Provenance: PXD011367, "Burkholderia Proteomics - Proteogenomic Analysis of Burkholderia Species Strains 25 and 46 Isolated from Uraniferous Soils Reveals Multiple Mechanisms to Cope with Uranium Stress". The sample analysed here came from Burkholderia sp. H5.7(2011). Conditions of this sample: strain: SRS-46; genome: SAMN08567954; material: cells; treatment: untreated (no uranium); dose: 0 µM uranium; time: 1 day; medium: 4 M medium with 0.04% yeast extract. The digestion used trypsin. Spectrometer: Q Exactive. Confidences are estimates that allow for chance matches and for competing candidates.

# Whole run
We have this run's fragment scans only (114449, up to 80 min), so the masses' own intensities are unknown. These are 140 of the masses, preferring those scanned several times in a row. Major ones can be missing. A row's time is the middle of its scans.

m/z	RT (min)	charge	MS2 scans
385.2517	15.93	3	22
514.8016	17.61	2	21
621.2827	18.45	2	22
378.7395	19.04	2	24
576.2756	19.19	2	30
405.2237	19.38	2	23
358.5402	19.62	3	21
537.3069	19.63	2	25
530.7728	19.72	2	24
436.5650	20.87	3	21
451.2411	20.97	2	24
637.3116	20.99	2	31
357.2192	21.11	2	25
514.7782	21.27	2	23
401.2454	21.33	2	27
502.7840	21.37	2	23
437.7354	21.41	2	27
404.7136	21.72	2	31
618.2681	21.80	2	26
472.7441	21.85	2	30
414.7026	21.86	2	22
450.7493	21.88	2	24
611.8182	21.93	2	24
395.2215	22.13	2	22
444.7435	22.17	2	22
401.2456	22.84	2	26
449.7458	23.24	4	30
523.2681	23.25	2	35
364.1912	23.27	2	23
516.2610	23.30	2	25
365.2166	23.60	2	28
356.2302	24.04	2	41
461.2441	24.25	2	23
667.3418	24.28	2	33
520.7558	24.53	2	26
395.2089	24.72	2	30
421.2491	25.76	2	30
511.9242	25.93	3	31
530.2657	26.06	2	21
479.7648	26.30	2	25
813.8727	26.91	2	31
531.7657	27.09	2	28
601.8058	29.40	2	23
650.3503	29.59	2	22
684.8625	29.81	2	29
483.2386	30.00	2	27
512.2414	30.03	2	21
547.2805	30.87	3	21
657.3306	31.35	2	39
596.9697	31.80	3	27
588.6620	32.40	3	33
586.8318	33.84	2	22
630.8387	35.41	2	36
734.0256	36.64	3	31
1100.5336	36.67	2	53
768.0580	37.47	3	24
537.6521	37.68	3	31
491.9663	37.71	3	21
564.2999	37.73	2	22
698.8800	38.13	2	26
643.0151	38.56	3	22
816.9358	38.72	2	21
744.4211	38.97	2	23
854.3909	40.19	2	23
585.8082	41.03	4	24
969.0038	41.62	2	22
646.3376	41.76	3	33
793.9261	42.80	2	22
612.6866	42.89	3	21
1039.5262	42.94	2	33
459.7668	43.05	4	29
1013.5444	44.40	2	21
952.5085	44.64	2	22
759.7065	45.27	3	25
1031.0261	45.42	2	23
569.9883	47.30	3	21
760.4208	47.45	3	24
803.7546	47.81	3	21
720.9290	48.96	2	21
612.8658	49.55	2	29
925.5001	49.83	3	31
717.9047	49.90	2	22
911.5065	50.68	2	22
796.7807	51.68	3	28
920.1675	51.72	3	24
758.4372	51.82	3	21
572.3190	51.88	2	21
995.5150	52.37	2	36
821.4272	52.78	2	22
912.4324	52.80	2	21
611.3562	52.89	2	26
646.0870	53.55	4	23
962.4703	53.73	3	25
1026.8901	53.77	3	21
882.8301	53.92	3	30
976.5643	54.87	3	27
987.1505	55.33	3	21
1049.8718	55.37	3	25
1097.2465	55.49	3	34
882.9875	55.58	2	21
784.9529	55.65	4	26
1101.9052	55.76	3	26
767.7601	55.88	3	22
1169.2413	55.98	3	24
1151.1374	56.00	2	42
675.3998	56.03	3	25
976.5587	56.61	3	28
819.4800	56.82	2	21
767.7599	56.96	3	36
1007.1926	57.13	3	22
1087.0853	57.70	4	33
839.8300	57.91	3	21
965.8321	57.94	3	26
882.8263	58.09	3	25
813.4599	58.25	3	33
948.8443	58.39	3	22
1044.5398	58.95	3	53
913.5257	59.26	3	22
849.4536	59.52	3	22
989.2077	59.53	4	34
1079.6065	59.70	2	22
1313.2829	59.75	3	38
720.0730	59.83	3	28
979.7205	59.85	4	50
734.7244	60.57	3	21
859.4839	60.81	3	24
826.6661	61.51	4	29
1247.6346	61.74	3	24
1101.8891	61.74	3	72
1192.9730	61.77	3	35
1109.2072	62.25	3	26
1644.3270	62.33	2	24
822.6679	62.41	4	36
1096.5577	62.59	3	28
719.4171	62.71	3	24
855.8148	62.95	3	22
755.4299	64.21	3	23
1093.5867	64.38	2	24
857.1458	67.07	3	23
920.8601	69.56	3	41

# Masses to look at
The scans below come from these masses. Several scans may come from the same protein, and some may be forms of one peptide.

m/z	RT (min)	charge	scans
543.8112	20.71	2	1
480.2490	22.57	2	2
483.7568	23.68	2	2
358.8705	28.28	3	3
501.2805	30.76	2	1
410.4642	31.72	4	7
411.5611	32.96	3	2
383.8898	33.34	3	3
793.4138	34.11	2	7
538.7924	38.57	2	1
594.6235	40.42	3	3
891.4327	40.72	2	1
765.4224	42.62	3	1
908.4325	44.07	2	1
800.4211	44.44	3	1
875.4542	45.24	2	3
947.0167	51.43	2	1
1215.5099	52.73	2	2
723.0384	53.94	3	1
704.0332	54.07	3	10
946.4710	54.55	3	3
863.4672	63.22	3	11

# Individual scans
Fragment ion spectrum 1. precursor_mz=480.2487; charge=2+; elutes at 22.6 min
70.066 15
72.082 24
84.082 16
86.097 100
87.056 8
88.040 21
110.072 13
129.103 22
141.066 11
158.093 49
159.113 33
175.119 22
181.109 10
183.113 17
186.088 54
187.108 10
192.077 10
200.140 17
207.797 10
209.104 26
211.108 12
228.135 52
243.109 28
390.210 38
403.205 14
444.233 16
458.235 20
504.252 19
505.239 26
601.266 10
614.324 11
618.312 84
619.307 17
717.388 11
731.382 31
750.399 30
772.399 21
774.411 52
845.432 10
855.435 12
Candidate peptides:
1. NAGVLDSGAR [almost certain, 99%]
Annotation:
175.119 → y1 +R
390.210 → y4 +SGA
505.239 → y5 +D
717.388 → y7 +VL
774.411 → y8 +G
186.088 → b2 +NA
243.109 → b3 +G
87.056 → a1
158.093 → a2
228.135 → internal-AGV
72.082 → imm. V
86.097 → imm. L/I
88.040 → imm. D

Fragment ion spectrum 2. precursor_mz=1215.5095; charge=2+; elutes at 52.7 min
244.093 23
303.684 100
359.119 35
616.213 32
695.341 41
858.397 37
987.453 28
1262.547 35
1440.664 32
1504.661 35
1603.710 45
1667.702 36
Candidate peptides:
1. DQDADAFYELM(+15.99)QEYGSFQTR [highly likely, 90%]
Annotation:
695.341 → y6
858.397 → y7 +Y
987.453 → y8 +E
1262.547 → y10 +M(+15.99)Q
1504.661 → y12 +EL
1667.702 → y13 +Y
244.093 → b2 +DQ
359.119 → b3 +D
616.213 → b6 +ADA
1440.664 → y12-CH4SO

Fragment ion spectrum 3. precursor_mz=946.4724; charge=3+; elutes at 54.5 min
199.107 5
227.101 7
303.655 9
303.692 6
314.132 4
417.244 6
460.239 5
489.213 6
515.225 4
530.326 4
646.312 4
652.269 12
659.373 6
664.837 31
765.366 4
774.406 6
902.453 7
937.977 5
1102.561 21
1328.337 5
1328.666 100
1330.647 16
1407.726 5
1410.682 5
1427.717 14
Candidate peptides:
1. LSSTAWYLNM(+15.99)NIVPESLQDEILER [highly likely, 90%]
Annotation:
417.244 → y3 +LER
530.326 → y4 +I
659.373 → y5 +E
774.406 → y6 +D
902.453 → y7 +Q
1102.561 → y9 +SL
1328.666 → y11 +PE
664.837 → y11++
1427.717 → y12 +V
460.239 → b5
646.312 → b6 +W
1410.682 → b12
199.107 → internal-PE-CO
227.101 → internal-PE
314.132 → internal-PES
489.213 → internal-LNM(+15.99)N

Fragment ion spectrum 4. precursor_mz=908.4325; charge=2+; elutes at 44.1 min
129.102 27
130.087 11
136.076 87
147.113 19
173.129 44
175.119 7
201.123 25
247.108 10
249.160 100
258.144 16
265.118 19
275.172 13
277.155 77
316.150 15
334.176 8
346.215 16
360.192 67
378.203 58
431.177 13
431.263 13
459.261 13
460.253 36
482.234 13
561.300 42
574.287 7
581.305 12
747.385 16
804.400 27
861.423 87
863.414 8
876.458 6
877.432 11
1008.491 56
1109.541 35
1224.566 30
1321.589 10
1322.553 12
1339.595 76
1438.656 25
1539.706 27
Candidate peptides:
1. LYTVDDTFGGWTNAQK [almost certain, 99%]
Annotation:
147.113 → y1 +K
275.172 → y2 +Q
460.253 → y4 +NA
561.300 → y5 +T
747.385 → y6 +W
804.400 → y7 +G
861.423 → y8 +G
1008.491 → y9 +F
1109.541 → y10 +T
1224.566 → y11 +D
1339.595 → y12 +D
1438.656 → y13 +V
1539.706 → y14 +T
277.155 → b2 +LY
378.203 → b3 +T
129.102 → y1-H2O
130.087 → y1-NH3
258.144 → y2-NH3
1321.589 → y12-H2O
360.192 → b3-H2O
459.261 → b4-H2O
574.287 → b5-H2O
249.160 → a2
173.129 → internal-TV-CO
201.123 → internal-TV
247.108 → internal-YT-H2O
265.118 → internal-YT
316.150 → internal-TVD
431.177 → internal-TVDD
136.076 → imm. Y

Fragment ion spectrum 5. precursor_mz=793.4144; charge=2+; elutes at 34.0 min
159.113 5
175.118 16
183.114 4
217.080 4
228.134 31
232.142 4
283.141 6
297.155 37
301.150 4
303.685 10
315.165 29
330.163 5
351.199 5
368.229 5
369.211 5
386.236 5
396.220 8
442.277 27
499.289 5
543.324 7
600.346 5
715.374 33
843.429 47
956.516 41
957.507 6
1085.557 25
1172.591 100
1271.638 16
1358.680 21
Candidate peptides:
1. QVSSARDFVQHVGR [more likely than not, 65%]
Annotation:
175.118 → y1 +R
232.142 → y2 +G
957.507 → y8
1271.638 → y11 +SAR
1358.680 → y12 +S
228.134 → b2 +QV
315.165 → b3 +S
297.155 → b3-H2O

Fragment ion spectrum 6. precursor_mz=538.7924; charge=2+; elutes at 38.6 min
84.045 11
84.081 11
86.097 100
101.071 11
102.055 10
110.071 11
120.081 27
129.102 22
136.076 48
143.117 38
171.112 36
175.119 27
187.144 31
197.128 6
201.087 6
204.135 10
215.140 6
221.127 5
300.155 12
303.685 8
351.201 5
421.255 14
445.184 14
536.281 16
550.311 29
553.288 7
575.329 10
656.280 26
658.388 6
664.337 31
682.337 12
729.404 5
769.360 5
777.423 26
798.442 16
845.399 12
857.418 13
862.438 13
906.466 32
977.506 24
Candidate peptides:
1. VAELQDFVR [almost certain, 99%]
Annotation:
175.119 → y1 +R
421.255 → y3 +FV
536.281 → y4 +D
664.337 → y5 +Q
777.423 → y6 +L
906.466 → y7 +E
977.506 → y8 +A
171.112 → b2 +VA
300.155 → b3 +E
143.117 → a2
201.087 → internal-AE
84.045 → imm. E-H2O
86.097 → imm. L/I
101.071 → imm. Q
102.055 → imm. E
120.081 → imm. F

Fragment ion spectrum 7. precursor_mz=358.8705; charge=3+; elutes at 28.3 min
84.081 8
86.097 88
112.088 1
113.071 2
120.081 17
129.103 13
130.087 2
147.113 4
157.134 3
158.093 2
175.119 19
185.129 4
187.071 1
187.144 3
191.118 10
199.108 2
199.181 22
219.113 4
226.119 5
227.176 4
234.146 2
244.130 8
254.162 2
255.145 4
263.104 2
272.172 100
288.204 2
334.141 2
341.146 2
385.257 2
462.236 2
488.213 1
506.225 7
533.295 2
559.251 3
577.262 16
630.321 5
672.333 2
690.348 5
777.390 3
Candidate peptides:
1. LIAFDKDPR [highly likely, 90%]
Annotation:
175.119 → y1 +R
272.172 → y2 +P
630.321 → y5 +DKD
777.390 → y6 +F
227.176 → b2 +LI
158.093 → y1-NH3
254.162 → y2-H2O
255.145 → y2-NH3
199.181 → a2
157.134 → internal-IA-CO
185.129 → internal-IA
191.118 → internal-AF-CO
219.113 → internal-AF
244.130 → internal-DK
263.104 → internal-FD
334.141 → internal-AFD
462.236 → internal-AFDK
506.225 → internal-FDKD
84.081 → imm. K-NH3
86.097 → imm. L/I
112.088 → imm. R-NH3
120.081 → imm. F

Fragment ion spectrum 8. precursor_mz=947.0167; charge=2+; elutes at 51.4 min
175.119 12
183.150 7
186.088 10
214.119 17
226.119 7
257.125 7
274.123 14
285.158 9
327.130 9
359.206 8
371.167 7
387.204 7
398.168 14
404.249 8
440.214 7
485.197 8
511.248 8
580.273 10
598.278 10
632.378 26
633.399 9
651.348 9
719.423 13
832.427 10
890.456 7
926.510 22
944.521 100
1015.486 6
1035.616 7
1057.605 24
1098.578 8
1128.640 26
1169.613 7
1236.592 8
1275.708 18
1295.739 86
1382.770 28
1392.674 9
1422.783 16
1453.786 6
Candidate peptides:
1. LPDNASPYTSTIVFLVR [highly likely, 90%]
Annotation:
175.119 → y1 +R
633.399 → y5
1035.616 → y9
1295.739 → y11 +PY
1382.770 → y12 +S
1453.786 → y13 +A
890.456 → y16++ +PDN
440.214 → b4
511.248 → b5 +A
598.278 → b6 +S
580.273 → b6-H2O
183.150 → a2
327.130 → internal-PDN
398.168 → internal-PDNA
485.197 → internal-PDNAS
Looks chimeric with: VNAGQFFALPQSPQLFK [z=2] - b2 214.119, y5 632.378, y8 944.521, y9 1057.605, y10 1128.640, y11 1275.708

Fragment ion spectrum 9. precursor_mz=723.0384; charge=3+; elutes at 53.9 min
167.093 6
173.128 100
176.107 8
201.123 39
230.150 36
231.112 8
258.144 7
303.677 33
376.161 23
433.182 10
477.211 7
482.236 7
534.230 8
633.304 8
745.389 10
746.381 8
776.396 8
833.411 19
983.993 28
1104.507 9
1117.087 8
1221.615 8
Candidate peptides:
1. SIVDGTHPDLSVLSLVTH(+57.02)GY [less likely, 35%]
Annotation:
433.182 → y3 +H(+57.02)GY
534.230 → y4 +T
633.304 → y5 +V
746.381 → y6 +L
833.411 → y7 +S
983.993 → y18++
201.123 → b2 +SI
1221.615 → b12
173.128 → a2

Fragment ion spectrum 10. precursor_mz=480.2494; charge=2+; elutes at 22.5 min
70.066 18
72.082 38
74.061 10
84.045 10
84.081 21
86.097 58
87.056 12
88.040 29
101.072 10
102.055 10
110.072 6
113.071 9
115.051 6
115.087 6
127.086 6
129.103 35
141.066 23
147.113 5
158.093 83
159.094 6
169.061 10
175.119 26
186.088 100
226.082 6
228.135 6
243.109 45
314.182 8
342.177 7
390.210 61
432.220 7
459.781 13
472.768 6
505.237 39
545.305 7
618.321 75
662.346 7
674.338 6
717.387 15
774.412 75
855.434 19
The same precursor as scan 1 and at about the same time. The peaks in common include scan 1's b2, b3, y1, y4, y5, y7 and y8.
Candidate peptides:
1. NAGVLDSGAR [almost certain, 99%]
Annotation:
175.119 → y1 +R
390.210 → y4 +SGA
505.237 → y5 +D
618.321 → y6 +L
717.387 → y7 +V
774.412 → y8 +G
186.088 → b2 +NA
243.109 → b3 +G
342.177 → b4 +V
169.061 → b2-NH3
226.082 → b3-NH3
87.056 → a1
158.093 → a2
314.182 → a4
228.135 → internal-AGV
72.082 → imm. V
86.097 → imm. L/I
88.040 → imm. D
159.094 → a2 isotope

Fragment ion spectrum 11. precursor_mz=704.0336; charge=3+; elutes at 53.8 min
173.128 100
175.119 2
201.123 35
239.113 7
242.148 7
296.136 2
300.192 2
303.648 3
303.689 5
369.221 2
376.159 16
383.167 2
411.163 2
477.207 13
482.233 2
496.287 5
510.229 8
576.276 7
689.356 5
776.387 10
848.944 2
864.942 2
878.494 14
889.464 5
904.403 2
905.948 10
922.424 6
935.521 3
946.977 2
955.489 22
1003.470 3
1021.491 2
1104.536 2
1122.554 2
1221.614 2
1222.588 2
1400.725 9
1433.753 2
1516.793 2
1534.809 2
Candidate peptides:
1. SIVDGTHPDLSVLSLVTHGY [almost certain, 99%]
Annotation:
376.159 → y3 +HGY
477.207 → y4 +T
576.276 → y5 +V
689.356 → y6 +L
776.387 → y7 +S
889.464 → y8 +L
1400.725 → y13
905.948 → y17++
955.489 → y18++ +V
201.123 → b2 +SI
300.192 → b3 +V
922.424 → b9
1122.554 → b11 +LS
1221.614 → b12 +V
1534.809 → b15 +LSL
904.403 → b9-H2O
1104.536 → b11-H2O
1516.793 → b15-H2O
173.128 → a2
239.113 → internal-TH
296.136 → internal-GTH
411.163 → internal-DGTH

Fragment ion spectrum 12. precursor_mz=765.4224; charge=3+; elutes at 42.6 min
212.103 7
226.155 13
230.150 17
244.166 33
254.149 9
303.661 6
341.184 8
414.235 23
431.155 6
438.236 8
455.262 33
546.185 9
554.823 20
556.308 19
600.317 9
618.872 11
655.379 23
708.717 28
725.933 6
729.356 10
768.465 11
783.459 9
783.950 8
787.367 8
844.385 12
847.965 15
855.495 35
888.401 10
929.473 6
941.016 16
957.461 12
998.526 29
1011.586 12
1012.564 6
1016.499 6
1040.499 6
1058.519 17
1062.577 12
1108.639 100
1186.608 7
Candidate peptides:
1. GIKDWDDLTKPGISIVTPNPK [almost certain, 99%]
Annotation:
244.166 → y2 +PK
455.262 → y4 +PN
556.308 → y5 +T
655.379 → y6 +V
768.465 → y7 +I
855.495 → y8 +S
847.965 → y16++
941.016 → y17++ +W
998.526 → y18++ +D
1062.577 → y19++ +K
708.717 → y19+++
414.235 → b4
600.317 → b5 +W
226.155 → y2-H2O
341.184 → y3-NH3
438.236 → y4-NH3
212.103 → internal-PN
230.150 → internal-TK

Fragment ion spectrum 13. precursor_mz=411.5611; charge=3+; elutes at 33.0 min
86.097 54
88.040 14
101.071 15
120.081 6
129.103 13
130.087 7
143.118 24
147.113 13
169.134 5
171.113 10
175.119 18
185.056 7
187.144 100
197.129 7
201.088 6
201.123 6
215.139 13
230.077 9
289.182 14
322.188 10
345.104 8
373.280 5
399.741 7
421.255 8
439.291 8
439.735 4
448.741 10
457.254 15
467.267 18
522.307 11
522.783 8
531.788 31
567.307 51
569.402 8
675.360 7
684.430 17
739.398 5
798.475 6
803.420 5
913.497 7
Candidate peptides:
1. VAELQDFVRR [almost certain, 99%]
Annotation:
175.119 → y1 +R
289.182 → y4++ +FVR
467.267 → y7++ +LQD
531.788 → y8++ +E
567.307 → y9++ +A
171.113 → b2 +VA
675.360 → y5-NH3
803.420 → y6-NH3
522.783 → y8-H2O++
143.118 → a2
201.088 → internal-AE
86.097 → imm. L/I
88.040 → imm. D
101.071 → imm. Q
120.081 → imm. F

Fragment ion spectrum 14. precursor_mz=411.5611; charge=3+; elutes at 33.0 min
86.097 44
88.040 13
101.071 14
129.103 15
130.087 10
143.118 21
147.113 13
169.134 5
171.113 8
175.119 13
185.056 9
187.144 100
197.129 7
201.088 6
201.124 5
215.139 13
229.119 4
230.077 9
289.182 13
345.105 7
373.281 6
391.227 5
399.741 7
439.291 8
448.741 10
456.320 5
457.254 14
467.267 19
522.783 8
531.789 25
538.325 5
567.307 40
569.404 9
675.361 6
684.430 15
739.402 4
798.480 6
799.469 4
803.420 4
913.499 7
Same precursor as scan 13 and at about the same time. Shared peaks include that scan's b2, y1, y4++, y7++, y8++ and y9++.
Candidate peptides:
1. VAELQDFVRR [almost certain, 99%]
Annotation:
175.119 → y1 +R
289.182 → y4++ +FVR
467.267 → y7++ +LQD
531.789 → y8++ +E
567.307 → y9++ +A
171.113 → b2 +VA
675.361 → y5-NH3
803.420 → y6-NH3
522.783 → y8-H2O++
143.118 → a2
86.097 → imm. L/I
88.040 → imm. D
101.071 → imm. Q

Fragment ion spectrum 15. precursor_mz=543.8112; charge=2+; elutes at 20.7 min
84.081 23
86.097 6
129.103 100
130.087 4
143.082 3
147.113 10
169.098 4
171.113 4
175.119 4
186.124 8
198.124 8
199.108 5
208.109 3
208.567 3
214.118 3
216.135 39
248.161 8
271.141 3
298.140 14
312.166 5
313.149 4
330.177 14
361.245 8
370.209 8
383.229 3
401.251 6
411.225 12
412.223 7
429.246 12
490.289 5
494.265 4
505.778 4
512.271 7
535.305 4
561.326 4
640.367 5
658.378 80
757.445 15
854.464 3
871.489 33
Candidate peptides:
1. SKNVPAELTK [almost certain, 99%]
Annotation:
147.113 → y1 +K
248.161 → y2 +T
361.245 → y3 +L
490.289 → y4 +E
561.326 → y5 +A
658.378 → y6 +P
757.445 → y7 +V
871.489 → y8 +N
216.135 → b2 +SK
330.177 → b3 +N
429.246 → b4 +V
129.103 → y1-H2O
130.087 → y1-NH3
640.367 → y6-H2O
854.464 → y8-NH3
198.124 → b2-H2O
199.108 → b2-NH3
312.166 → b3-H2O
313.149 → b3-NH3
412.223 → b4-NH3
401.251 → a4
169.098 → internal-PA
186.124 → internal-NV-CO
214.118 → internal-NV
298.140 → internal-PAE
411.225 → internal-PAEL
512.271 → internal-PAELT
84.081 → imm. K-NH3
86.097 → imm. L/I

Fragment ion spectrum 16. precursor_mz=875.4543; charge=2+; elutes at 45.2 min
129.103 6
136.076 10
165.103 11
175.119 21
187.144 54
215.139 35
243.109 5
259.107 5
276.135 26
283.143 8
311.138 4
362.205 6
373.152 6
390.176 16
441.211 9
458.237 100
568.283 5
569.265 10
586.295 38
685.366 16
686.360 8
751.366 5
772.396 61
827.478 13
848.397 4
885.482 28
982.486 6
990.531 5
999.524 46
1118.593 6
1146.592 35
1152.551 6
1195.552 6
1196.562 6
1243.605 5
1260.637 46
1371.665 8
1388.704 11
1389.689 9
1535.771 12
Candidate peptides:
1. TIFQNFNLSVQPGER [almost certain, 99%]
Annotation:
175.119 → y1 +R
458.237 → y4 +PGE
586.295 → y5 +Q
685.366 → y6 +V
772.396 → y7 +S
885.482 → y8 +L
999.524 → y9 +N
1146.592 → y10 +F
1260.637 → y11 +N
1388.704 → y12 +Q
1535.771 → y13 +F
215.139 → b2 +TI
362.205 → b3 +F
441.211 → y4-NH3
568.283 → y5-H2O
569.265 → y5-NH3
1243.605 → y11-NH3
1371.665 → y12-NH3
848.397 → b7-NH3
187.144 → a2
243.109 → internal-QN
276.135 → internal-FQ
283.143 → internal-QPG
390.176 → internal-FQN

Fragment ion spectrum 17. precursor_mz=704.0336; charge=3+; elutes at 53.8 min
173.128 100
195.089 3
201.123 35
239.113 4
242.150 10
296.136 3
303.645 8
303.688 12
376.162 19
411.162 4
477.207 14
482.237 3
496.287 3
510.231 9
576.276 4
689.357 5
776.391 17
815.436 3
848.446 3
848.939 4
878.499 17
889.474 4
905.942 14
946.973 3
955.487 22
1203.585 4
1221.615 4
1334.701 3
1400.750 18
The same precursor as scan 11 and at about the same time. The peaks in common include scan 11's y4, y5, y6, y7, y8, y13, y17++ and y18++.
Candidate peptides:
1. SIVDGTHPDLSVLSLVTHGY [almost certain, 99%]
Annotation:
376.162 → y3 +HGY
477.207 → y4 +T
576.276 → y5 +V
689.357 → y6 +L
776.391 → y7 +S
889.474 → y8 +L
1400.750 → y13
848.446 → y16++ +GTH
905.942 → y17++ +D
955.487 → y18++ +V
201.123 → b2 +SI
1221.615 → b12
1334.701 → b13 +L
1203.585 → b12-H2O
173.128 → a2
195.089 → internal-HG
239.113 → internal-TH
296.136 → internal-GTH
411.162 → internal-DGTH

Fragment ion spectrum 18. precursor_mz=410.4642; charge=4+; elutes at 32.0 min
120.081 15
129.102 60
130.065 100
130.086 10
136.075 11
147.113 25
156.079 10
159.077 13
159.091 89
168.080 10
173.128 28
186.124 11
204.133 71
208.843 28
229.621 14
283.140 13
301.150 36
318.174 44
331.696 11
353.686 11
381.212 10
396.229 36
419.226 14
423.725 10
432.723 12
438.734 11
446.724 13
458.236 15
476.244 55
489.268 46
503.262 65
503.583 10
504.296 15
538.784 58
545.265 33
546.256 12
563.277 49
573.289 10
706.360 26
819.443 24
Candidate peptides: unidentified

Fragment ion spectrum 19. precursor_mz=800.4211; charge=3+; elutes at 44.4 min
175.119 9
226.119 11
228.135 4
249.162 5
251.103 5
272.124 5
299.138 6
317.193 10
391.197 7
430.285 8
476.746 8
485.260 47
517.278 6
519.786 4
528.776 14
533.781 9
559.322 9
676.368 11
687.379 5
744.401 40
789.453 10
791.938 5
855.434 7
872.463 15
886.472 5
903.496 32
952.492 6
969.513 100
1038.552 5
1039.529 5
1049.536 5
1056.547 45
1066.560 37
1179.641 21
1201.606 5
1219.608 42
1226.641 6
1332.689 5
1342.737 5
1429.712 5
Candidate peptides:
1. KLAEAYLNYLYSPQGQEIAAR picked at isotope +1 [almost certain, 99%]
Annotation:
175.119 → y1 +R
317.193 → y3 +AA
559.322 → y5 +EI
687.379 → y6 +Q
744.401 → y7 +G
872.463 → y8 +Q
969.513 → y9 +P
485.260 → y9++
1056.547 → y10 +S
528.776 → y10++
1219.608 → y11 +Y
1332.689 → y12 +L
676.368 → b6
789.453 → b7 +L
903.496 → b8 +N
1066.560 → b9 +Y
533.781 → b9++
1179.641 → b10 +L
855.434 → y8-NH3
952.492 → y9-NH3
476.746 → y9-NH3++
1039.529 → y10-NH3
1201.606 → y11-H2O
886.472 → b8-NH3
1049.536 → b9-NH3
226.119 → internal-PQ
228.135 → internal-LN
251.103 → internal-YS
272.124 → internal-AEA
391.197 → internal-YLN

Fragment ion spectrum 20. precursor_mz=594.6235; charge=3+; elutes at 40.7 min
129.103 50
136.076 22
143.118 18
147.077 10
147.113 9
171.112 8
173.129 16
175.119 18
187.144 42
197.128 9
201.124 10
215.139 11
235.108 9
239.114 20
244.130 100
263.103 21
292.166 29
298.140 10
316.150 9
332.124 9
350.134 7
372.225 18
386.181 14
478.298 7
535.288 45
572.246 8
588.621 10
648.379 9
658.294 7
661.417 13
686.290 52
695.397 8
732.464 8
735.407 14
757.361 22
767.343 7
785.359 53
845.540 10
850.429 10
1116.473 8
Candidate peptides:
1. THFADGGVFDSIYKPQ [almost certain, 99%]
Annotation:
147.077 → y1 +Q
244.130 → y2 +P
372.225 → y3 +K
535.288 → y4 +Y
648.379 → y5 +I
735.407 → y6 +S
850.429 → y7 +D
239.114 → b2 +TH
386.181 → b3 +F
572.246 → b5 +AD
686.290 → b7 +GG
785.359 → b8 +V
767.343 → b8-H2O
1116.473 → b11-H2O
658.294 → a7
757.361 → a8
588.621 → prec-H2O+++
173.129 → internal-SI-CO
201.124 → internal-SI
235.108 → internal-FD-CO
263.103 → internal-FD
292.166 → internal-YK
298.140 → internal-DSI-H2O
316.150 → internal-DSI
332.124 → internal-FDS-H2O
350.134 → internal-FDS
136.076 → imm. Y

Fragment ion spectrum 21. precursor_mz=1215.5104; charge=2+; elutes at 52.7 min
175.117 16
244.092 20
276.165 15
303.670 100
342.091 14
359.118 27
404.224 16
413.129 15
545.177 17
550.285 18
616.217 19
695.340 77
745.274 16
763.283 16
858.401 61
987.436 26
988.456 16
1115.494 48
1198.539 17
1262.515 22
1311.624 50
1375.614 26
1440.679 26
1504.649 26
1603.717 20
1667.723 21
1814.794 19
Same precursor as scan 2 and at about the same time. Recurring here: that scan's b2, b3, b6, y6, y7, y8, y12 and y13.
Candidate peptides:
1. DQDADAFYELM(+15.99)QEYGSFQTR [almost certain, 99%]
Annotation:
175.117 → y1 +R
276.165 → y2 +T
404.224 → y3 +Q
695.340 → y6 +GSF
858.401 → y7 +Y
987.436 → y8 +E
1115.494 → y9 +Q
1262.515 → y10 +M(+15.99)
1375.614 → y11 +L
1504.649 → y12 +E
1667.723 → y13 +Y
1814.794 → y14 +F
244.092 → b2 +DQ
359.118 → b3 +D
545.177 → b5 +AD
616.217 → b6 +A
763.283 → b7 +F
1198.539 → y10-CH4SO
1311.624 → y11-CH4SO
1603.717 → y13-CH4SO
342.091 → b3-NH3
413.129 → b4-NH3
745.274 → b7-H2O

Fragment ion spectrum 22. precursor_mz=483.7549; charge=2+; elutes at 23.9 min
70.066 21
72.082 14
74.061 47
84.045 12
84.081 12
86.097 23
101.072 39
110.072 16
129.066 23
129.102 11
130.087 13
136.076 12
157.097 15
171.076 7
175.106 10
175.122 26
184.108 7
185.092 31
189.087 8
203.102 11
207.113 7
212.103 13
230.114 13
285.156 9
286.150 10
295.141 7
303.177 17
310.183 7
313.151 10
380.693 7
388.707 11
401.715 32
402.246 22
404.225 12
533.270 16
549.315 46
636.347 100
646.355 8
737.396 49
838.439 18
Candidate peptides:
1. GATTSFVQR [almost certain, 99%]
Annotation:
175.122 → y1 +R
303.177 → y2 +Q
402.246 → y3 +V
549.315 → y4 +F
636.347 → y5 +S
737.396 → y6 +T
838.439 → y7 +T
129.066 → b2 +GA
230.114 → b3 +T
286.150 → y2-NH3
212.103 → b3-H2O
313.151 → b4-H2O
101.072 → a2
171.076 → internal-TS-H2O
175.106 → internal-TT-CO
185.092 → internal-TT-H2O
189.087 → internal-TS
203.102 → internal-TT
72.082 → imm. V
74.061 → imm. T
84.045 → imm. Q-NH3

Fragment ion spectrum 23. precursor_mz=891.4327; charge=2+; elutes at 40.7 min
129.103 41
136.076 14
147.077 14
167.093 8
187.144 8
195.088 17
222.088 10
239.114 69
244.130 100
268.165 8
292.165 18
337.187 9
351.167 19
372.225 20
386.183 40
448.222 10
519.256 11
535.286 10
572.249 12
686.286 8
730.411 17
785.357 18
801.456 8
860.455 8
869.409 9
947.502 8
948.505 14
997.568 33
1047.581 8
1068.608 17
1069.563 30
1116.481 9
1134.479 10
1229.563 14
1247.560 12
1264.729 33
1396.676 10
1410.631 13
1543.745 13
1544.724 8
Same neutral mass as scan 20, in a different charge state and at about the same time. The peaks in common include scan 20's b3, b5, b7, b8, y1, y2, y3 and y4.
Candidate peptides:
1. THFADGGVFDSIYKPQ [almost certain, 99%]
Annotation:
147.077 → y1 +Q
244.130 → y2 +P
372.225 → y3 +K
535.286 → y4 +Y
1396.676 → y13
1543.745 → y14 +F
239.114 → b2 +TH
386.183 → b3 +F
572.249 → b5 +AD
686.286 → b7 +GG
785.357 → b8 +V
1134.479 → b11 +FDS
1247.560 → b12 +I
1410.631 → b13 +Y
1116.481 → b11-H2O
1229.563 → b12-H2O
292.165 → internal-YK
136.076 → imm. Y

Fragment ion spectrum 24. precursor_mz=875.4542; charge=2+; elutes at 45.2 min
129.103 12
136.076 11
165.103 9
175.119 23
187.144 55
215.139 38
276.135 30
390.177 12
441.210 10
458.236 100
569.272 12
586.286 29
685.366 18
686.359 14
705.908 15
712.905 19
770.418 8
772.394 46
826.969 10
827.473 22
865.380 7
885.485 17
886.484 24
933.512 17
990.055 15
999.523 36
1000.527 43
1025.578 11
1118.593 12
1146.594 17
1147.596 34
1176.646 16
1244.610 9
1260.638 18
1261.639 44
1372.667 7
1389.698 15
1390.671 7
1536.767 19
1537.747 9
The same precursor as scan 16 and at about the same time. Shared peaks include scan 16's y4, y5, y6, y7, y8, y9, y10 and y11.
Candidate peptides:
1. TIFQNFNLSVQPGER [almost certain, 99%]
Annotation:
175.119 → y1 +R
458.236 → y4 +PGE
586.286 → y5 +Q
685.366 → y6 +V
772.394 → y7 +S
885.485 → y8 +L
999.523 → y9 +N
1146.594 → y10 +F
1260.638 → y11 +N
215.139 → b2 +TI
441.210 → y4-NH3
569.272 → y5-NH3
1147.596 → b10-NH3
187.144 → a2
276.135 → internal-FQ
390.177 → internal-FQN
1000.527 → y9 isotope

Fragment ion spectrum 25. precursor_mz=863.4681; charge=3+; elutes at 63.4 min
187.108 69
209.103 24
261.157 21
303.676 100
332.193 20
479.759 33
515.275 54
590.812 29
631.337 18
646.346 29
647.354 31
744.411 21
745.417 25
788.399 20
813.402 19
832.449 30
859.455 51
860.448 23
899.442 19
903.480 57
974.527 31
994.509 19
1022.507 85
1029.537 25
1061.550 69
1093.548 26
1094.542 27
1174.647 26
Candidate peptides:
1. SVLDGLQADVVTLALAYDIDALANK [highly likely, 90%]
Annotation:
261.157 → y2 +NK
332.193 → y3 +A
631.337 → y6 +DAL
744.411 → y7 +I
859.455 → y8 +D
1022.507 → y9 +Y
1093.548 → y10 +A
187.108 → b2 +SV
899.442 → b9
1094.542 → y10 isotope

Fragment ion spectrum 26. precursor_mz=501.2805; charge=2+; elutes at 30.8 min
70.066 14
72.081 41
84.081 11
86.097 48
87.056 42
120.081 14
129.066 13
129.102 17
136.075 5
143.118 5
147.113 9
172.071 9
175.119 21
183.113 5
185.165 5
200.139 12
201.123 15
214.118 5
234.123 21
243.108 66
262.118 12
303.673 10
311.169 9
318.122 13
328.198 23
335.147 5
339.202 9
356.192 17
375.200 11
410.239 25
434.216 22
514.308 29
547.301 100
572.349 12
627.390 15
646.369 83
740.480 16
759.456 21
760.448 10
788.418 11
Candidate peptides:
1. AGNLVIVC(+57.02)R [almost certain, 99%]
Annotation:
175.119 → y1 +R
335.147 → y2 +C(+57.02)
434.216 → y3 +V
547.301 → y4 +I
646.369 → y5 +V
759.456 → y6 +L
129.066 → b2 +AG
243.108 → b3 +N
356.192 → b4 +L
318.122 → y2-NH3
328.198 → a4
172.071 → internal-GN
72.081 → imm. V
86.097 → imm. L/I
87.056 → imm. N

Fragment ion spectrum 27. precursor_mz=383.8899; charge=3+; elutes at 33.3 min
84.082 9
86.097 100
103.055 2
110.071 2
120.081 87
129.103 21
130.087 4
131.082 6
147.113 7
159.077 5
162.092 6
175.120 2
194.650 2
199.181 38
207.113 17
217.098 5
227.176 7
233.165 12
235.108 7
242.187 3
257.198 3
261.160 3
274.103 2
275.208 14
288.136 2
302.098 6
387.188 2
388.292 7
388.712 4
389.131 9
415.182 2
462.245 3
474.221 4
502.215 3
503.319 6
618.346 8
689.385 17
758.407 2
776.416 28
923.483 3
Candidate peptides:
1. LLFSADDIKK [almost certain, 99%]
Annotation:
147.113 → y1 +K
275.208 → y2 +K
388.292 → y3 +I
194.650 → y3++
503.319 → y4 +D
618.346 → y5 +D
689.385 → y6 +A
776.416 → y7 +S
388.712 → y7++
923.483 → y8 +F
462.245 → y8++
227.176 → b2 +LL
129.103 → y1-H2O
130.087 → y1-NH3
257.198 → y2-H2O
758.407 → y7-H2O
199.181 → a2
131.082 → internal-SA-CO
159.077 → internal-SA
207.113 → internal-FS-CO
217.098 → internal-FS-H2O
233.165 → internal-LF-CO
235.108 → internal-FS
242.187 → internal-IK
261.160 → internal-LF
274.103 → internal-SAD
302.098 → internal-ADD
389.131 → internal-SADD
415.182 → internal-ADDI
84.082 → imm. K-NH3
86.097 → imm. L/I
120.081 → imm. F

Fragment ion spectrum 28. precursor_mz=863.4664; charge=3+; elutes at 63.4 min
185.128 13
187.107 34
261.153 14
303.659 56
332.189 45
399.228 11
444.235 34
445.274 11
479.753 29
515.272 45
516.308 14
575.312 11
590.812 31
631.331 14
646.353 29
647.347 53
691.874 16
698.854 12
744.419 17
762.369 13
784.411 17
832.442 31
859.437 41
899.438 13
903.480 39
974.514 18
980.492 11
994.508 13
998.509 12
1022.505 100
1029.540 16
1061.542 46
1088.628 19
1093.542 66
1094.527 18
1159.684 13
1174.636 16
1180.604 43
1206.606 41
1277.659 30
The same precursor as scan 25 and at about the same time. The peaks in common include scan 25's b9, y2, y3, y6, y7, y8, y9 and y10.
Candidate peptides:
1. SVLDGLQADVVTLALAYDIDALANK [almost certain, 99%]
Annotation:
261.153 → y2 +NK
332.189 → y3 +A
445.274 → y4 +L
516.308 → y5 +A
631.331 → y6 +D
744.419 → y7 +I
859.437 → y8 +D
1022.505 → y9 +Y
1093.542 → y10 +A
1277.659 → y12 +AL
187.107 → b2 +SV
784.411 → b8
899.438 → b9 +D
998.509 → b10 +V
980.492 → b10-H2O
1180.604 → b12-H2O
185.128 → internal-LA

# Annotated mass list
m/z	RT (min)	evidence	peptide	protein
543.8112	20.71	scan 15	SKNVPAELTK	Sulfate transporter subunit (A0A2S8IAU1)
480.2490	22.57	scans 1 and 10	NAGVLDSGAR	Sulfate transporter subunit (A0A2S8IAU1)
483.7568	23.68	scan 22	GATTSFVQR	Sulfate transporter subunit (A0A2S8IAU1)
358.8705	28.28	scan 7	LIAFDKDPR	rsmH
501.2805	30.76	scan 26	AGNLVIVC(+57.02)R	Uncharacterized protein (A0A105P372)
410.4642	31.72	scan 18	unknown	-
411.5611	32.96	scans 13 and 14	VAELQDFVRR	Probable ATP-binding protein YbiT (A0A1B4LAJ8)
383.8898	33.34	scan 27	LLFSADDIKK	Probable ATP-binding protein YbiT (A0A1B4LAJ8)
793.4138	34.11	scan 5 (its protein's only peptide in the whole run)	QVSSARDFVQHVGR (uncertain)	Esterase (A0A118HLL8), if the peptide is right (rests on one peptide)
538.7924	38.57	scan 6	VAELQDFVR	Probable ATP-binding protein YbiT (A0A1B4LAJ8)
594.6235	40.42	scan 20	THFADGGVFDSIYKPQ	Sulfate transporter subunit (A0A2S8IAU1)
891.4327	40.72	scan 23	THFADGGVFDSIYKPQ	Sulfate transporter subunit (A0A2S8IAU1)
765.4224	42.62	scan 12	GIKDWDDLTKPGISIVTPNPK	Sulfate transporter subunit (A0A2S8IAU1)
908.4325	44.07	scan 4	LYTVDDTFGGWTNAQK	Sulfate transporter subunit (A0A2S8IAU1)
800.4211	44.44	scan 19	KLAEAYLNYLYSPQGQEIAAR picked at isotope +1	a variant or close relative of Sulfate transporter subunit (A0A2S8IAU1)
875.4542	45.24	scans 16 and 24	TIFQNFNLSVQPGER	Probable ATP-binding protein YbiT (A0A1B4LAJ8)
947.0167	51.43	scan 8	LPDNASPYTSTIVFLVR	Sulfate transporter subunit (A0A2S8IAU1)
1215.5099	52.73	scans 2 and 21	DQDADAFYELM(+15.99)QEYGSFQTR	Uncharacterized protein (A0A105P372)
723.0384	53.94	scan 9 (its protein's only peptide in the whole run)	SIVDGTHPDLSVLSLVTH(+57.02)GY (only a guess)	Uncharacterized protein (A0A1R1J5J4), if the peptide is right (rests on one peptide)
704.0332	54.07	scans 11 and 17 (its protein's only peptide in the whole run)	SIVDGTHPDLSVLSLVTHGY	Uncharacterized protein (A0A1R1J5J4) (rests on one peptide)
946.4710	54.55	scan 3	LSSTAWYLNM(+15.99)NIVPESLQDEILER	Uncharacterized protein (A0A105P372)
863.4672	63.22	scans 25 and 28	SVLDGLQADVVTLALAYDIDALANK	Sulfate transporter subunit (A0A2S8IAU1)

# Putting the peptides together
- Scans 1, 4, 8, 10, 12, 15, 19, 20, 22, 23, 25 and 28: 9 peptides of Sulfate transporter subunit (C5615_31715, A0A2S8IAU1, Burkholderia cepacia) or of its close relatives.
- Scans 2, 3, 21 and 26: 3 peptides of Uncharacterized protein (BGV66_10170, A0A105P372, Burkholderia ubonensis). These scans cover residues 2-54 of its 88 residues.
- Scans 6, 13, 14, 16, 24 and 27: 4 peptides of Probable ATP-binding protein YbiT (WJ35_03305, A0A1B4LAJ8, Burkholderia ubonensis). These scans cover residues 262-271, 332-346 and 424-433 of its 530 residues.